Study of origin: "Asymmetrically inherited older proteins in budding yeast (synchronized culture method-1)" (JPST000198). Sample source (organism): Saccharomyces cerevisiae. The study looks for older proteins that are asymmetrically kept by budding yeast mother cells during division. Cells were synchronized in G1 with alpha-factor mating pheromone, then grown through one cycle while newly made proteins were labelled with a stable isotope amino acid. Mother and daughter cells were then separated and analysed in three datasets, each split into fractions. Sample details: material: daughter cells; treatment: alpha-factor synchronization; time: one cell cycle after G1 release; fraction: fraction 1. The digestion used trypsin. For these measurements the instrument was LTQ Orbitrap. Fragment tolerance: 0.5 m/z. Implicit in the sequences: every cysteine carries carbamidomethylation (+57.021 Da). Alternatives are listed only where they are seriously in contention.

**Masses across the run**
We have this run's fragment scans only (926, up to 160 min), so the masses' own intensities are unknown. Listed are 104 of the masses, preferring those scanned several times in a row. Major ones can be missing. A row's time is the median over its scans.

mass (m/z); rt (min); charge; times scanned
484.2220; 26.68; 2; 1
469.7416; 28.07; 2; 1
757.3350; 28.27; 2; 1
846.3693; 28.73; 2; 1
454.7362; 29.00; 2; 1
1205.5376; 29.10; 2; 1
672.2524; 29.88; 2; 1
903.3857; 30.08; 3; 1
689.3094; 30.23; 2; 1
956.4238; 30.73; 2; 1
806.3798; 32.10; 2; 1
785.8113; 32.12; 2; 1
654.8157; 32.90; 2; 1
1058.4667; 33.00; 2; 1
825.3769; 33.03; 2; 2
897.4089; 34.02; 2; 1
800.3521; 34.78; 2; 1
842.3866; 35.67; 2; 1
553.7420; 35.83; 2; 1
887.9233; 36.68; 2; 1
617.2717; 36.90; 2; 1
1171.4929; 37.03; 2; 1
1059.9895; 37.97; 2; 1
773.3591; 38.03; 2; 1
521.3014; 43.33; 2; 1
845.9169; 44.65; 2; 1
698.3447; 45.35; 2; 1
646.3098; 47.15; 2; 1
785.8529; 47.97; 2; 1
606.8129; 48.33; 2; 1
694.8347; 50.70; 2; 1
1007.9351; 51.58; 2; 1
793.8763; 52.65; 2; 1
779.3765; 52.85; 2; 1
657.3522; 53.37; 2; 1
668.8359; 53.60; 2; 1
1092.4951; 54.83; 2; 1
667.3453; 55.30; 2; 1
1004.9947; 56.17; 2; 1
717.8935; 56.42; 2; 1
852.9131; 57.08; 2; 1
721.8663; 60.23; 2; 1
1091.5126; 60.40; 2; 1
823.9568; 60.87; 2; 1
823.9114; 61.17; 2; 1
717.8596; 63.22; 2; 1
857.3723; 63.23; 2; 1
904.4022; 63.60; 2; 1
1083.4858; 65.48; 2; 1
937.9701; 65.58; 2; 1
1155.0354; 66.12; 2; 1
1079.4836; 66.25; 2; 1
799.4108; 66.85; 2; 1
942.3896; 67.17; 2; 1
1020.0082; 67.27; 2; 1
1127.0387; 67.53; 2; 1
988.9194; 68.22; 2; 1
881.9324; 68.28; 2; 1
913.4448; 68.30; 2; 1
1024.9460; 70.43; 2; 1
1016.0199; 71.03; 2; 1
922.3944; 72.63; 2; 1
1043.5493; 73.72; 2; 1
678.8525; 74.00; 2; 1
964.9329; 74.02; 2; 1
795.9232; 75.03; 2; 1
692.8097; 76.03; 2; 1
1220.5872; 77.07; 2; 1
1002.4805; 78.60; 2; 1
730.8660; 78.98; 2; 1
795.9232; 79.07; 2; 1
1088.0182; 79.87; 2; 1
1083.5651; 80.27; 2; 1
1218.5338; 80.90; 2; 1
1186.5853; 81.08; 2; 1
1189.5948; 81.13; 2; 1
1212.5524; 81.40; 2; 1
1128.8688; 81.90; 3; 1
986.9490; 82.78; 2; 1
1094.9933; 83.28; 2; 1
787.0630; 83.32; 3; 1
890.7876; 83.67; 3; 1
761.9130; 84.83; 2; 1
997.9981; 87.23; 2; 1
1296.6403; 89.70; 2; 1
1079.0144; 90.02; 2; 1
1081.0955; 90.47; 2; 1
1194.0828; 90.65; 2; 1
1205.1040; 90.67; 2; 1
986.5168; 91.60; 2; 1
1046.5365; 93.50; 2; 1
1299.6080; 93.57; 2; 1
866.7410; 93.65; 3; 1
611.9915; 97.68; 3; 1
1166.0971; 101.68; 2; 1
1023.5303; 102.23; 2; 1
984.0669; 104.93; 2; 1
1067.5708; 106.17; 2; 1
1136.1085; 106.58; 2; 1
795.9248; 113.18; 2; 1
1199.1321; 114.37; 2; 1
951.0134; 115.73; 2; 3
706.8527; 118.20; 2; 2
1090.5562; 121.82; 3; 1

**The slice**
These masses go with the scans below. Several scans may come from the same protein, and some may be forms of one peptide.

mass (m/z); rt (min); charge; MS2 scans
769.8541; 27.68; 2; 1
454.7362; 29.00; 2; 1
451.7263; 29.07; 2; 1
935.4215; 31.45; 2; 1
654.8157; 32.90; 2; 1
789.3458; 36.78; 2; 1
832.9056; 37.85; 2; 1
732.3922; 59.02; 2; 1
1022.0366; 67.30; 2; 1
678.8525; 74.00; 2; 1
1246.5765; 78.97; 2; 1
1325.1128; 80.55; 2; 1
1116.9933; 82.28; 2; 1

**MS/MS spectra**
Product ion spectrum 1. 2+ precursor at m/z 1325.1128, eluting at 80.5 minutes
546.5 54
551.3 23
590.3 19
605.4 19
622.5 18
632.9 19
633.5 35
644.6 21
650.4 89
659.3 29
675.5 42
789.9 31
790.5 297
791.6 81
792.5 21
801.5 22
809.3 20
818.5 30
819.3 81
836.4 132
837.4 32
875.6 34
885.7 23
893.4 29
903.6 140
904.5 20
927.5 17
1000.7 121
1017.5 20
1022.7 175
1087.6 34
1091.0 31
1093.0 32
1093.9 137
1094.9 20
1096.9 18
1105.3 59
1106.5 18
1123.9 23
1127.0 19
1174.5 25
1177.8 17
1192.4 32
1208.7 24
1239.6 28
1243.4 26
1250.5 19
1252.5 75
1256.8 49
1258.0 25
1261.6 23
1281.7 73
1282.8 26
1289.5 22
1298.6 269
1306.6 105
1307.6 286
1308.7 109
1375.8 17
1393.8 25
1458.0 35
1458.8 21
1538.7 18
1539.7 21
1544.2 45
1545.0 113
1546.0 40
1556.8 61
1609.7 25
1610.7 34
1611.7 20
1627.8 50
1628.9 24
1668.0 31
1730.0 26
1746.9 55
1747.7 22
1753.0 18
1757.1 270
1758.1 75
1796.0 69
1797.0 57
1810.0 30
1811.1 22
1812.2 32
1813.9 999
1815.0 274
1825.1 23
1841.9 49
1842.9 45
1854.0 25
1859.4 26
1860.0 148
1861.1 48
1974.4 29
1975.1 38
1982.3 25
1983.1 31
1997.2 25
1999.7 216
First choice: CQDFVWGPDSNSYALIDETGQIK(+6)
Posterior probability: 99%
Other contenders: none
Source protein: Coatomer subunit beta' (SEC27, P41811)
Fragment matches: {"551.3": "b4", "633.5": "b5-NH3", "650.4": "b5", "818.5": "b6-H2O", "819.3": "b6-NH3", "836.4": "b6", "837.4": "b6 13C", "875.6": "b7-H2O", "893.4": "b7", "1000.7": "y18++", "1022.7": "y9", "1087.6": "b9-H2O", "1093.9": "y10", "1094.9": "y10 13C", "1174.5": "b10-H2O", "1256.8": "y11", "1258.0": "y11 13C", "1306.6": "b11", "1393.8": "b12", "1458.0": "y13", "1458.8": "y13 13C", "1538.7": "b13-H2O", "1539.7": "b13-NH3", "1545.0": "y14", "1546.0": "y14 13C", "1556.8": "b13", "1609.7": "b14-H2O", "1610.7": "b14-NH3", "1611.7": "b14-NH3 13C", "1627.8": "b14", "1628.9": "b14 13C", "1757.1": "y16", "1758.1": "y16 13C", "1796.0": "y17-H2O", "1813.9": "y17", "1815.0": "y17 13C", "1854.0": "b16"}

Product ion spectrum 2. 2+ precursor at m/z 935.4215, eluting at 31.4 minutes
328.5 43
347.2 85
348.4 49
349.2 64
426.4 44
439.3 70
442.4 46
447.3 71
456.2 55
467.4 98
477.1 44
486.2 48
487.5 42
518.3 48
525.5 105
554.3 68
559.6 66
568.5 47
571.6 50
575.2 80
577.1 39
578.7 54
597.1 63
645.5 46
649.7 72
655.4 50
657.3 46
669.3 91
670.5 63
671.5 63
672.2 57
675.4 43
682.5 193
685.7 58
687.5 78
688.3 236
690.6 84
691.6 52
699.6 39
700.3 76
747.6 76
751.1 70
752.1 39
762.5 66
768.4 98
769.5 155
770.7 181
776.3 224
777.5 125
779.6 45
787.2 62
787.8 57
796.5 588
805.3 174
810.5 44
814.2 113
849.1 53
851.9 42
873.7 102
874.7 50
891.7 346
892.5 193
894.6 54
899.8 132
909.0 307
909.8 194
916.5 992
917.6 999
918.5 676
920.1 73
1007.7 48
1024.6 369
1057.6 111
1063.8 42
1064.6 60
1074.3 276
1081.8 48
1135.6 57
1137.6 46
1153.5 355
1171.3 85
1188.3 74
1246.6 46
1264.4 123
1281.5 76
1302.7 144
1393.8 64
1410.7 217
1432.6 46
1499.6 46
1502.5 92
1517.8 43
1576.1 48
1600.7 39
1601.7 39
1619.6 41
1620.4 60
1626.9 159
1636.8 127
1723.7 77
First choice: NEDTEQEDINNTNLSK(+6)
Posterior probability: 99%
Other contenders: none
Source protein: Histidine permease (HIP1, P06775)
Fragment matches: {"467.4": "y4", "682.5": "y6", "700.3": "b6-NH3", "796.5": "y7", "814.2": "y14++", "909.8": "y8", "1024.6": "y9", "1057.6": "b9-NH3", "1074.3": "b9", "1135.6": "y10-H2O", "1153.5": "y10", "1171.3": "b10-NH3", "1302.7": "b11", "1393.8": "y12-NH3", "1410.7": "y12", "1499.6": "b13-H2O", "1517.8": "b13", "1626.9": "y14"}

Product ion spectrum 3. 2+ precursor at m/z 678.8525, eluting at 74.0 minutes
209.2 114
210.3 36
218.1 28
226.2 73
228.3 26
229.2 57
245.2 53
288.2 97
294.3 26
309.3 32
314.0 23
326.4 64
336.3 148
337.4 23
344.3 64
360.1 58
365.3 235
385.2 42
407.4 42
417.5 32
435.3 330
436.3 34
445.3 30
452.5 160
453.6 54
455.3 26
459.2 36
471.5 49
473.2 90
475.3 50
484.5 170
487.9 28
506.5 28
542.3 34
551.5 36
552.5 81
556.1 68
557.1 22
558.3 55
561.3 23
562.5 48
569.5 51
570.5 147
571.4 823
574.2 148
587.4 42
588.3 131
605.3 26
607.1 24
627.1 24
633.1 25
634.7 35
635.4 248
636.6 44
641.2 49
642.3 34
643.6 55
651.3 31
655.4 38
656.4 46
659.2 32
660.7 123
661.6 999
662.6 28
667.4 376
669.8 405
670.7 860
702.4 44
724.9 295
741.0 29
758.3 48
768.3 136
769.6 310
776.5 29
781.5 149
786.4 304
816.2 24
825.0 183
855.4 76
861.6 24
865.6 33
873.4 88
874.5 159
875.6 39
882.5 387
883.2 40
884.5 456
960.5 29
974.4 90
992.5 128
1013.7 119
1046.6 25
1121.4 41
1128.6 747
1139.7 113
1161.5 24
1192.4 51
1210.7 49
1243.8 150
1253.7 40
First choice: IDDEDVVSLFAK(+6)
Posterior probability: 99%
Other contenders: none
Source protein: Ribosome-interacting GTPase 2 (RBG2, P53295)
Fragment matches: {"229.2": "b2", "344.3": "b3", "445.3": "a4", "455.3": "b4-H2O", "473.2": "b4", "484.5": "y4", "571.4": "y5", "588.3": "b5", "669.8": "p-H2O++", "768.3": "b7-H2O", "769.6": "y7", "786.4": "b7", "855.4": "b8-H2O", "873.4": "b8", "884.5": "y8", "1013.7": "y9", "1128.6": "y10", "1243.8": "y11"}

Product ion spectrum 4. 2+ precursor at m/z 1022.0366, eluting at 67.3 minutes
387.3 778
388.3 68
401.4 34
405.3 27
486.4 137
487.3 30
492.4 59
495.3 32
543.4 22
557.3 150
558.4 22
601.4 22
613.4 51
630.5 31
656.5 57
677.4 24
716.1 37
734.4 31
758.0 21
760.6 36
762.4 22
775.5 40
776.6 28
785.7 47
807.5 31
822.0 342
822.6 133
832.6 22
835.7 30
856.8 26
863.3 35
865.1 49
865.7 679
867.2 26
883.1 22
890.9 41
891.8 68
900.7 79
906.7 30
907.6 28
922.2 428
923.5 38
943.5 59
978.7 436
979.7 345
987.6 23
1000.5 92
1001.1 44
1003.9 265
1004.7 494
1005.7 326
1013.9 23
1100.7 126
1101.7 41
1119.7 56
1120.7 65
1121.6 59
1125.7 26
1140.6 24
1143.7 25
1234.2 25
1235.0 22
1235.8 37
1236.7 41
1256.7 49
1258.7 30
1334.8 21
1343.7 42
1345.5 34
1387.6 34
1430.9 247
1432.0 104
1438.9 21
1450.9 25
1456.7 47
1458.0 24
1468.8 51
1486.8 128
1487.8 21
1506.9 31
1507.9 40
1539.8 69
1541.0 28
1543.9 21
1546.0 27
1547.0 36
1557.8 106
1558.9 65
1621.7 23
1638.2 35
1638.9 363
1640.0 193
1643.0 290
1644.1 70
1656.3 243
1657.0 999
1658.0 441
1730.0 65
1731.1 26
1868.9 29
First choice: no peptide assigned

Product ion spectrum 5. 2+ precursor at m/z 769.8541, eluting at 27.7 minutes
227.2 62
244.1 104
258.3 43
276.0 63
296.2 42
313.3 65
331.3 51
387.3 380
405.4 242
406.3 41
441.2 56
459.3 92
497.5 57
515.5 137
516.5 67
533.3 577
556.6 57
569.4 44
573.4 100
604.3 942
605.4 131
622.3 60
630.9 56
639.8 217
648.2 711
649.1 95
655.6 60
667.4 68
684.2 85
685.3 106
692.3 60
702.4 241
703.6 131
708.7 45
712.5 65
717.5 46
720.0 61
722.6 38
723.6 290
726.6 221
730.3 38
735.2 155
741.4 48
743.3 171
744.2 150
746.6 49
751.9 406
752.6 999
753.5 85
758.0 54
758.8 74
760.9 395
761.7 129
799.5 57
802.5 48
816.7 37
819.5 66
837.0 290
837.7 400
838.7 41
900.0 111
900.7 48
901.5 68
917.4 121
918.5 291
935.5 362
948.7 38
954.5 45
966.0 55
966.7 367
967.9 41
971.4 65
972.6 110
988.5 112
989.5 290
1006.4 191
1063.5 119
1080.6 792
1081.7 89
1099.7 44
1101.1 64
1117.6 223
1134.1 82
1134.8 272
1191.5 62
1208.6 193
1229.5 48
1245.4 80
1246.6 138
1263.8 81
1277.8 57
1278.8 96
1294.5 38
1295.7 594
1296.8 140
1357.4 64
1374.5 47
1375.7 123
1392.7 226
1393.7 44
First choice: DQSQNENLAQEEK(+6)
Posterior probability: 99%
Other contenders: none
Source protein: ER-derived vesicles protein ERV46 (ERV46, P39727)
Fragment matches: {"227.2": "b2-NH3", "244.1": "b2", "313.3": "b3-H2O", "331.3": "b3", "441.2": "b4-H2O", "459.3": "b4", "573.4": "b5", "648.2": "y11++", "685.3": "b6-NH3", "702.4": "b6", "703.6": "b6 13C", "712.5": "y12++", "723.6": "y6", "760.9": "p-H2O++", "799.5": "b7-NH3", "819.5": "y7-H2O", "837.7": "y7", "838.7": "y7 13C", "901.5": "a8", "948.7": "y8-H2O", "966.7": "y8", "1080.6": "y9", "1081.7": "y9 13C", "1208.6": "y10", "1277.8": "y11-H2O", "1278.8": "y11-NH3", "1295.7": "y11", "1296.8": "y11 13C"}

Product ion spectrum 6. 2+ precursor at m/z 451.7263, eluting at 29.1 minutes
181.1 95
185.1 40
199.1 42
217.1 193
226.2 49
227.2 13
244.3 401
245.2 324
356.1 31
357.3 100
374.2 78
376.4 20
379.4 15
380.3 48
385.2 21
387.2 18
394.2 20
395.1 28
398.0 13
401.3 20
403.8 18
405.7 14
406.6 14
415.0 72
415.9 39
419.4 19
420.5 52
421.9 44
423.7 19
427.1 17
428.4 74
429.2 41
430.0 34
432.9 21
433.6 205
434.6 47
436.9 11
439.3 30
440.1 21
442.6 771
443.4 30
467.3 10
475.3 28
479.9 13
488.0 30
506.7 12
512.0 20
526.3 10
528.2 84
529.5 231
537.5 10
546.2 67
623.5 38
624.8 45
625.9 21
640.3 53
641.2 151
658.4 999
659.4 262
First choice: DEETALPK
Posterior probability: 99%
Other contenders: none
Source protein: Uracil phosphoribosyltransferase (FUR1, P18562)
Fragment matches: {"217.1": "a2", "244.3": "y2", "357.3": "y3", "374.2": "b3", "428.4": "y4", "442.6": "p-H2O++", "475.3": "b4", "528.2": "b5-H2O", "529.5": "y5", "546.2": "b5", "658.4": "y6", "659.4": "b6"}

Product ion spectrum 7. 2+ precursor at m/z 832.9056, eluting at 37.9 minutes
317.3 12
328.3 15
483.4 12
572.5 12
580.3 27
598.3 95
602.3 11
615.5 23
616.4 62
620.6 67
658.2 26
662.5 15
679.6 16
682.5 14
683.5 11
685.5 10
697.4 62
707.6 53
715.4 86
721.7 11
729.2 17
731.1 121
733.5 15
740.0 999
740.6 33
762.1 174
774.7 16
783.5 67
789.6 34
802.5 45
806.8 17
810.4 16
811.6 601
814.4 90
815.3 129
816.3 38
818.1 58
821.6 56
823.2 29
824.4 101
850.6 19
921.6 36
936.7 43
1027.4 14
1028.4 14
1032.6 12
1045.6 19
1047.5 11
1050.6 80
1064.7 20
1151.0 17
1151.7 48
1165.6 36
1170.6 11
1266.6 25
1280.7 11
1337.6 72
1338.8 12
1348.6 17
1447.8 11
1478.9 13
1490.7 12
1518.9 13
First choice: VSPDDSQDNSPSLGIK(+6)
Posterior probability: 99%
Other contenders: none
Source protein: Sphingoid long chain base kinase 4 (LCB4, Q12246)
Fragment matches: {"620.6": "y6", "707.6": "y7", "731.1": "y14-H2O++", "740.0": "y14++", "783.5": "y15++", "821.6": "y8", "936.7": "y9", "1151.7": "y11", "1266.6": "y12"}

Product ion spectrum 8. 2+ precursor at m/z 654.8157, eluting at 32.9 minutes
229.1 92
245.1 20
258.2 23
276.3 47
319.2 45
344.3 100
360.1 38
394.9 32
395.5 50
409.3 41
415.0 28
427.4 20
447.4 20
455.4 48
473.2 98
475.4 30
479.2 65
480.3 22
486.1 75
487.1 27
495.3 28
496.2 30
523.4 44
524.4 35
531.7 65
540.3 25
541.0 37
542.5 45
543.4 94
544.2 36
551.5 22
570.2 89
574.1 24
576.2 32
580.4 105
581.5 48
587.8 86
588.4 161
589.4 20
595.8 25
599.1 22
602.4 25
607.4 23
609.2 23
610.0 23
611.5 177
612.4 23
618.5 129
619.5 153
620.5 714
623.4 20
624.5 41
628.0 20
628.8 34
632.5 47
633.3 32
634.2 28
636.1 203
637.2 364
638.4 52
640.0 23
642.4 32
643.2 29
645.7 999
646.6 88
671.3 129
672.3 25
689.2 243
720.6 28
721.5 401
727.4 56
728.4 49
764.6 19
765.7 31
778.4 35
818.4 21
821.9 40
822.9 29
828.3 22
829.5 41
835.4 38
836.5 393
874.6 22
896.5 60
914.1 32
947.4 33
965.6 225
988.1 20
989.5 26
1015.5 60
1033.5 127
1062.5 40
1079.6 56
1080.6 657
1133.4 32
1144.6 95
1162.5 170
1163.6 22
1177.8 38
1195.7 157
First choice: QTISSGDESKEK
Posterior probability: 85%
Other contenders: none
Source protein: Uncharacterized protein YCR016W (YCR016W, P25617)
Fragment matches: {"258.2": "y2-H2O", "276.3": "y2", "473.2": "y4-H2O", "602.4": "y5-H2O", "620.5": "y5", "645.7": "p-H2O++", "671.3": "b7-H2O", "689.2": "b7", "818.4": "b8", "1015.5": "b10-H2O", "1033.5": "b10", "1062.5": "y10-NH3", "1079.6": "y10", "1144.6": "b11-H2O", "1162.5": "b11"}

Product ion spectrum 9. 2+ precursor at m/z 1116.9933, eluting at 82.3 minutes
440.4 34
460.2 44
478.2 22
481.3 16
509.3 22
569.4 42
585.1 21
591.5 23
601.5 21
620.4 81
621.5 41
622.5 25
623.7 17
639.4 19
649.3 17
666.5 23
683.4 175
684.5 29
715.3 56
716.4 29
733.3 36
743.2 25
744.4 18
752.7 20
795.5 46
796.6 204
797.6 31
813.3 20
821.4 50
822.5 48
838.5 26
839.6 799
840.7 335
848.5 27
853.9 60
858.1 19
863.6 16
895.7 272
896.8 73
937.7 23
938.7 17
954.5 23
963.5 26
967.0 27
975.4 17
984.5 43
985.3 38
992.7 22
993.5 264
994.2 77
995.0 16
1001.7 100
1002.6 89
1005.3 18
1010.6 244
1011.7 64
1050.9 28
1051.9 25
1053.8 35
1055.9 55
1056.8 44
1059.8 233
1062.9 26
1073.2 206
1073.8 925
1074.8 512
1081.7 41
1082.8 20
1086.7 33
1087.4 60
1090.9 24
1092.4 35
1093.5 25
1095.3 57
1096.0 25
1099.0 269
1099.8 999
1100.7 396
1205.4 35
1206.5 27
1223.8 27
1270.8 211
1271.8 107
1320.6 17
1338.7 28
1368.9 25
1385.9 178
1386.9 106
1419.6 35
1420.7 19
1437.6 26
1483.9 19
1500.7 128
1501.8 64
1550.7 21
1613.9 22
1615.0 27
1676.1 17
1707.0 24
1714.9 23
First choice: DDQCTIDDFIDVINEQHR
Posterior probability: 99%
Other contenders: none
Source protein: Ribosome-interacting GTPase 2 (RBG2, P53295)
Fragment matches: {"440.4": "y3", "569.4": "y4", "620.4": "b5", "621.5": "b5 13C", "666.5": "y5-NH3", "683.4": "y5", "684.5": "y5 13C", "796.6": "y6", "797.6": "y6 13C", "848.5": "b7", "895.7": "y7", "896.8": "y7 13C", "963.5": "b8", "992.7": "y8-H2O", "1010.6": "y8", "1011.7": "y8 13C", "1059.8": "y17++", "1223.8": "b10", "1270.8": "y10", "1271.8": "y10 13C", "1338.7": "b11", "1368.9": "y11-NH3", "1385.9": "y11", "1386.9": "y11 13C", "1500.7": "y12", "1501.8": "y12 13C", "1613.9": "y13"}

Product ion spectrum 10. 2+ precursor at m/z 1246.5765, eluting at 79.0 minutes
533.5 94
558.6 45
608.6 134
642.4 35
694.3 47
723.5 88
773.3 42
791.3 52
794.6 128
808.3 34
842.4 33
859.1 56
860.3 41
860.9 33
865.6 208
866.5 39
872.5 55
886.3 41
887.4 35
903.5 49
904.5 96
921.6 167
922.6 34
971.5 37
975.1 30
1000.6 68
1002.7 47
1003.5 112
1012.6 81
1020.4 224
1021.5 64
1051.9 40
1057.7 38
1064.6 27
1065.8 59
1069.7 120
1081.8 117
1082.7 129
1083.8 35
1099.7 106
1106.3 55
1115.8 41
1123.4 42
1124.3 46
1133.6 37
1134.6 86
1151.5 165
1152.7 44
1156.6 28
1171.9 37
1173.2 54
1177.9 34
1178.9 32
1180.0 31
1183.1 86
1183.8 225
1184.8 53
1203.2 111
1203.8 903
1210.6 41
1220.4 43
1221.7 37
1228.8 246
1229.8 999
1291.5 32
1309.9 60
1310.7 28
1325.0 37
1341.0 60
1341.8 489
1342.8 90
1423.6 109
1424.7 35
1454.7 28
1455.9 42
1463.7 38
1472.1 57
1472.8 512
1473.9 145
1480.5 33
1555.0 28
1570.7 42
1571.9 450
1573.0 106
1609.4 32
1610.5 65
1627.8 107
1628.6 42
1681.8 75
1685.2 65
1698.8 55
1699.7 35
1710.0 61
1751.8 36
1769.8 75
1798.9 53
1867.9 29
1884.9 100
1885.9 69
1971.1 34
First choice: VFDCGDNIVMSANGFAADGDALVK(+6)
Posterior probability: 99%
Other contenders: none
Source protein: Proteasome subunit beta type-6 (PRE7, P23724)
Fragment matches: {"533.5": "y5-H2O", "608.6": "y6", "694.3": "b6", "723.5": "y7", "791.3": "b7-NH3", "794.6": "y8", "808.3": "b7", "865.6": "y9", "866.5": "y9 13C", "903.5": "b8-H2O", "904.5": "b8-NH3", "921.6": "b8", "922.6": "b8 13C", "1002.7": "b9-H2O", "1003.5": "b9-NH3", "1012.6": "y10", "1020.4": "b9", "1021.5": "b9 13C", "1069.7": "y11", "1133.6": "b10-H2O", "1134.6": "b10-NH3", "1151.5": "b10", "1152.7": "b10 13C", "1183.8": "y12", "1184.8": "y12 13C", "1210.6": "a11", "1221.7": "b11-NH3", "1341.8": "y14", "1342.8": "y14 13C", "1423.6": "b13", "1424.7": "b13 13C", "1454.7": "y15-H2O", "1463.7": "b14-NH3", "1472.8": "y15", "1473.9": "y15 13C", "1571.9": "y16", "1573.0": "y16 13C", "1627.8": "b15", "1628.6": "b15 13C", "1681.8": "b16-NH3", "1698.8": "b16", "1699.7": "b16 13C", "1751.8": "b17-H2O", "1769.8": "b17", "1798.9": "y18", "1867.9": "b18-NH3", "1884.9": "b18", "1885.9": "b18 13C", "1971.1": "y20"}

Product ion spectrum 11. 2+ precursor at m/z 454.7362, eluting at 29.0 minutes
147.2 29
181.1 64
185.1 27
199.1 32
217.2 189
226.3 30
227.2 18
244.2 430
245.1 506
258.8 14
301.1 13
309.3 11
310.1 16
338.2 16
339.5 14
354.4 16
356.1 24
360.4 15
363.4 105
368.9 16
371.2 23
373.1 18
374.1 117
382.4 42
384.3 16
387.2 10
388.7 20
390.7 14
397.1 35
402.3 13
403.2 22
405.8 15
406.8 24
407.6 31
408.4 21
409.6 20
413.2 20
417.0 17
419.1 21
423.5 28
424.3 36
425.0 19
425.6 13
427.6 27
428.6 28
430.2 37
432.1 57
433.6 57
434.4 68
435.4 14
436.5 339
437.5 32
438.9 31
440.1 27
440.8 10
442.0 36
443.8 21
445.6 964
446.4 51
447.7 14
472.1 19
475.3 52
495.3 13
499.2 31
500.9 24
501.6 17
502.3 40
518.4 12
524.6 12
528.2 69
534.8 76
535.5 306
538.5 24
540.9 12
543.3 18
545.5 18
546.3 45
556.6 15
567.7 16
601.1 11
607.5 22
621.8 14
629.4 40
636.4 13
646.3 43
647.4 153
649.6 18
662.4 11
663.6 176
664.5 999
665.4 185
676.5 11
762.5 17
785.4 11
Relative to scan 6, the neutral mass is about 6.02 Da heavier. Shared peaks include scan 6's b3, b4 and b5. Shifted by that mass: that scan's y3 to 363.4, y4 to 434.4, y5 to 535.5, y6 to 664.5.
First choice: DEETALPK(+6)
Posterior probability: 98%
Other contenders: none
Source protein: Uracil phosphoribosyltransferase (FUR1, P18562)
Fragment matches: {"217.2": "a2", "245.1": "b2", "363.4": "y3", "374.1": "b3", "434.4": "y4", "435.4": "y4 13C", "445.6": "p-H2O++", "475.3": "b4", "528.2": "b5-H2O", "535.5": "y5", "546.3": "b5", "664.5": "y6", "665.4": "y6 13C"}

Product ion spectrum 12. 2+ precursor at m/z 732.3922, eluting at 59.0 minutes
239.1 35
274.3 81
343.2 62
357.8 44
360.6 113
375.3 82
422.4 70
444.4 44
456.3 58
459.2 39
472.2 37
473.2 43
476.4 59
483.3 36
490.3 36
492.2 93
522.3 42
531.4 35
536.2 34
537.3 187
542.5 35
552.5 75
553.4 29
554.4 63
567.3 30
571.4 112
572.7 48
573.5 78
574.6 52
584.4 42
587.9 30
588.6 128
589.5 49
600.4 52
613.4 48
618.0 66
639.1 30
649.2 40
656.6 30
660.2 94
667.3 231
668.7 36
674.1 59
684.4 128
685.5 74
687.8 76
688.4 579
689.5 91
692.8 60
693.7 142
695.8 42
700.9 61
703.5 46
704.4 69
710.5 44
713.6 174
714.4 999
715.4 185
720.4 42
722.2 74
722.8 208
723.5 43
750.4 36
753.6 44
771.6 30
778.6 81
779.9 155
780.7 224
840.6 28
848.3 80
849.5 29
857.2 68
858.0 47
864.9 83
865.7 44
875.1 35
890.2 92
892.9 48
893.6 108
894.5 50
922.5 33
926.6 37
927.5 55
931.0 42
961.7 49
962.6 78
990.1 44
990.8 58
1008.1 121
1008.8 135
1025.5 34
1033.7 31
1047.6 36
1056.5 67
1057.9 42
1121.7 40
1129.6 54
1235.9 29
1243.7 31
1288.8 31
First choice: IDNIDISGVDLQR(+6)
Posterior probability: 99%
Other contenders: none
Source protein: ATP-dependent bile acid permease (YBT1, P32386)
Fragment matches: {"343.2": "b3", "422.4": "y3", "456.3": "b4", "537.3": "y4", "554.4": "b5-NH3", "571.4": "b5", "667.3": "b6-NH3 or y12-H2O++", "684.4": "b6", "685.5": "b6 13C", "693.7": "y6", "771.6": "b7", "780.7": "y7", "893.6": "y8", "894.5": "y8 13C", "927.5": "b9", "1008.8": "y9", "1025.5": "b10-NH3", "1121.7": "y10", "1235.9": "y11"}

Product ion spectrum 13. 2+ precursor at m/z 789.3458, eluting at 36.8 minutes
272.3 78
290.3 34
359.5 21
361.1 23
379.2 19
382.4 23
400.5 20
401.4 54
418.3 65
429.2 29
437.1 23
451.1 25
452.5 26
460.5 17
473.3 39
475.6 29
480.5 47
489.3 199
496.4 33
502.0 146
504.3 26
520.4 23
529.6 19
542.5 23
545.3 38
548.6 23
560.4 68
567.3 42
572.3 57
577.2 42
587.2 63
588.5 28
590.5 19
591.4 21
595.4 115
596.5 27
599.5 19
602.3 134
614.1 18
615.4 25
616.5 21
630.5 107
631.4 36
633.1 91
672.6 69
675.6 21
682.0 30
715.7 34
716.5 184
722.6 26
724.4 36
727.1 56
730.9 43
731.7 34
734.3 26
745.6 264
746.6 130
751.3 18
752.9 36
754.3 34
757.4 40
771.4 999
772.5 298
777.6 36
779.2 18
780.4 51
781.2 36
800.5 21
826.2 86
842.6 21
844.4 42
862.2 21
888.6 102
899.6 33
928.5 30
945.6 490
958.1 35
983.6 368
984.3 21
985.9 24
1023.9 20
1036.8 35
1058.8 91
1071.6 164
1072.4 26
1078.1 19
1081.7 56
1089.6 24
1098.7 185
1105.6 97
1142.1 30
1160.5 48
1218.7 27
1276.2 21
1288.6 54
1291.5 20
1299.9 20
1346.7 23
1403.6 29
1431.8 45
First choice: ECDDIGTANIAQDR
Posterior probability: 99%
Other contenders: none
Source protein: Vacuolar morphogenesis protein 7 (VAM7, P32912)
Fragment matches: {"418.3": "y3", "489.3": "y4", "502.0": "b4-H2O", "602.3": "y5", "615.4": "b5-H2O", "633.1": "b5", "716.5": "y6", "844.4": "b8-H2O", "888.6": "y8", "928.5": "y9-NH3", "945.6": "y9", "1058.8": "y10", "1071.6": "b10-H2O", "1089.6": "b10", "1160.5": "b11", "1403.6": "b13", "1431.8": "y13-NH3"}

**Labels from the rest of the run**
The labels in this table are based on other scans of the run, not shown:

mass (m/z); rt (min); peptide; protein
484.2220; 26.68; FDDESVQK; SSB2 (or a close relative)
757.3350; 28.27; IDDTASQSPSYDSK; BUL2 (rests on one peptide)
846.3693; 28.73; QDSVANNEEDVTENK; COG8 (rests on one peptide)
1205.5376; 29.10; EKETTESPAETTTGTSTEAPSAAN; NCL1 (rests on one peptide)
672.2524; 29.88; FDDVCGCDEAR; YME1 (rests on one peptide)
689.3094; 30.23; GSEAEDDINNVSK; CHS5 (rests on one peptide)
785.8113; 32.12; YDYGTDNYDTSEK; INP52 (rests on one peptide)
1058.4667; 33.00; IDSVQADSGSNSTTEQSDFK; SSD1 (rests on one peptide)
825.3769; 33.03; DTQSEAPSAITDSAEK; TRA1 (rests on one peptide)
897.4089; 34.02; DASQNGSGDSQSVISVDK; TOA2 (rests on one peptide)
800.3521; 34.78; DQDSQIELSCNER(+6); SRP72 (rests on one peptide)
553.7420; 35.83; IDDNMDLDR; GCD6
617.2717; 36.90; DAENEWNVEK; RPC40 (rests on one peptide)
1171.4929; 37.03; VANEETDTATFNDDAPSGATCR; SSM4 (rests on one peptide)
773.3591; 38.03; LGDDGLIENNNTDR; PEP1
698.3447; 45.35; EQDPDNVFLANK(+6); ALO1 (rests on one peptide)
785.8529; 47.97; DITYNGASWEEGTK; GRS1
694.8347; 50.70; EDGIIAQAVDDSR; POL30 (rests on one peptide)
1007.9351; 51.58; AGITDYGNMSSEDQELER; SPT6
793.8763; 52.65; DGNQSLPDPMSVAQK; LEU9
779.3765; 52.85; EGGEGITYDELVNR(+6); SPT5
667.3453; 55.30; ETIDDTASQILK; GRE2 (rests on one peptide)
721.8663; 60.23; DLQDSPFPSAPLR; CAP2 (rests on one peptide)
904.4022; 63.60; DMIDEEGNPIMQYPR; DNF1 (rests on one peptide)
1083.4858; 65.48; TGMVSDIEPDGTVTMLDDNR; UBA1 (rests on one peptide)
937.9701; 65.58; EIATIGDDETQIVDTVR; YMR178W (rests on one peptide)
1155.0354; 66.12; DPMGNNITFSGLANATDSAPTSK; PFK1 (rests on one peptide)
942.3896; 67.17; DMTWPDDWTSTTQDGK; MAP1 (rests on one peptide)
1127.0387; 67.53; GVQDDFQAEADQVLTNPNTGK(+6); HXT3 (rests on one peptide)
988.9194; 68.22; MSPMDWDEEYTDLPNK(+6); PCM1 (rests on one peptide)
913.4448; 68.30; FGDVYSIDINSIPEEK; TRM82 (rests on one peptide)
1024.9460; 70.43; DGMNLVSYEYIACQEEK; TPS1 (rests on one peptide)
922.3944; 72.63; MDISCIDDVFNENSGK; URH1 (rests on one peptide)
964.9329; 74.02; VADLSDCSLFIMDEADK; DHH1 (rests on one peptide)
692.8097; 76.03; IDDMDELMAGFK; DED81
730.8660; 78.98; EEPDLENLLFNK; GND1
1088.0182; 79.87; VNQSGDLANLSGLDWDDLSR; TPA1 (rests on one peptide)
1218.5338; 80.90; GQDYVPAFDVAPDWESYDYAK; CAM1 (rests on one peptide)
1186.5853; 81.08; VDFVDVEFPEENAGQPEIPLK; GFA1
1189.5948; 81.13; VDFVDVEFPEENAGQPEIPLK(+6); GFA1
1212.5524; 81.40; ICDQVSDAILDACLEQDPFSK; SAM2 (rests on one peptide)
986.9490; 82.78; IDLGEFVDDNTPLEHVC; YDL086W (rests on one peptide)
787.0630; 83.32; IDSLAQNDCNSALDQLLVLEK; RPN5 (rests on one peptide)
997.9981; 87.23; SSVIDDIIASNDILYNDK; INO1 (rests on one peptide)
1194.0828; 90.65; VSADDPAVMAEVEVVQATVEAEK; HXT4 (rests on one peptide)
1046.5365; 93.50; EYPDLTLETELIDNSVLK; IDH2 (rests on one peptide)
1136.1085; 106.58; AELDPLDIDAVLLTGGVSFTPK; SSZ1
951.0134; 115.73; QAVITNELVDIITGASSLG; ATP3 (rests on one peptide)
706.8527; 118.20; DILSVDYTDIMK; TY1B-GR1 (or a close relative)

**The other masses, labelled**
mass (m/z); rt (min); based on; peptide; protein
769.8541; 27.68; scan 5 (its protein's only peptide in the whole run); DQSQNENLAQEEK(+6); ERV46 (rests on one peptide)
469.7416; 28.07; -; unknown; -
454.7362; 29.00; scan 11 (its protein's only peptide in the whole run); DEETALPK(+6); FUR1 (rests on one peptide)
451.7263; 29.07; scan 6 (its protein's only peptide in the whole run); DEETALPK; FUR1 (rests on one peptide)
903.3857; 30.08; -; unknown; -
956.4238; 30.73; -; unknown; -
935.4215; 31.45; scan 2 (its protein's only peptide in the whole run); NEDTEQEDINNTNLSK(+6); HIP1 (rests on one peptide)
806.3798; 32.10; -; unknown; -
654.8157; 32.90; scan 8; QTISSGDESKEK; YCR016W
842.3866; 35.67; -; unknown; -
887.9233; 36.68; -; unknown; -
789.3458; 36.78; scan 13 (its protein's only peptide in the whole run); ECDDIGTANIAQDR; VAM7 (rests on one peptide)
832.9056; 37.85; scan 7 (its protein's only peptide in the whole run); VSPDDSQDNSPSLGIK(+6); LCB4 (rests on one peptide)
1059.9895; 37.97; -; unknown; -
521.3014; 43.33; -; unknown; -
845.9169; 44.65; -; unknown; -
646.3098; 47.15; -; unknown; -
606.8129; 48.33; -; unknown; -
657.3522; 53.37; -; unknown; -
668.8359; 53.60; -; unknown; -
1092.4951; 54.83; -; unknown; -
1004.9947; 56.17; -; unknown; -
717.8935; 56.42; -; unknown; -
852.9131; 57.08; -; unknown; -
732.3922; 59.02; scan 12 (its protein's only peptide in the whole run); IDNIDISGVDLQR(+6); YBT1 (rests on one peptide)
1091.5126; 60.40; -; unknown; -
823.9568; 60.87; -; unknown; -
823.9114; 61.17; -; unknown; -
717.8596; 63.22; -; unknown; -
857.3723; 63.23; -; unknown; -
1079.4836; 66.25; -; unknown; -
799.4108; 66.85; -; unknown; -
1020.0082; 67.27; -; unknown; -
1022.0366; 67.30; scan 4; unknown; -
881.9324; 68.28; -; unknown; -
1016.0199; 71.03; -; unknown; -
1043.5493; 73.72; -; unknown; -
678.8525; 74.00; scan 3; IDDEDVVSLFAK(+6); RBG2
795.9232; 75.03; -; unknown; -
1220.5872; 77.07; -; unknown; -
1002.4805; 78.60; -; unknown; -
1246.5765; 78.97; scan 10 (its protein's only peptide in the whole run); VFDCGDNIVMSANGFAADGDALVK(+6); PRE7 (rests on one peptide)
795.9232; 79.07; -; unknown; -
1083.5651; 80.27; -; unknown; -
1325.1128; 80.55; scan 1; CQDFVWGPDSNSYALIDETGQIK(+6); SEC27
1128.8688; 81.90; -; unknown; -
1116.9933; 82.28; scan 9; DDQCTIDDFIDVINEQHR; RBG2
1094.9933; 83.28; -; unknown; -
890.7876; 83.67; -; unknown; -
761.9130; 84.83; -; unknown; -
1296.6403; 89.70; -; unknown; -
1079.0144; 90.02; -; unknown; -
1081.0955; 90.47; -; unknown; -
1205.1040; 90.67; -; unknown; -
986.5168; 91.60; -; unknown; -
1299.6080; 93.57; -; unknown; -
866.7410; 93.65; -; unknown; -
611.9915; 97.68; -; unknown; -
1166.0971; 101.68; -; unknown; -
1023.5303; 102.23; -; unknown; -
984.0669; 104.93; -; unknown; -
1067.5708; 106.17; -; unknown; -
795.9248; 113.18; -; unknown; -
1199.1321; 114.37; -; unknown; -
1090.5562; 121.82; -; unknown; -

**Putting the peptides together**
- Scans 3 and 9: 2 peptides of Ribosome-interacting GTPase 2 (RBG2, P53295). These scans cover residues 223-240 and 357-368 of its 368 residues.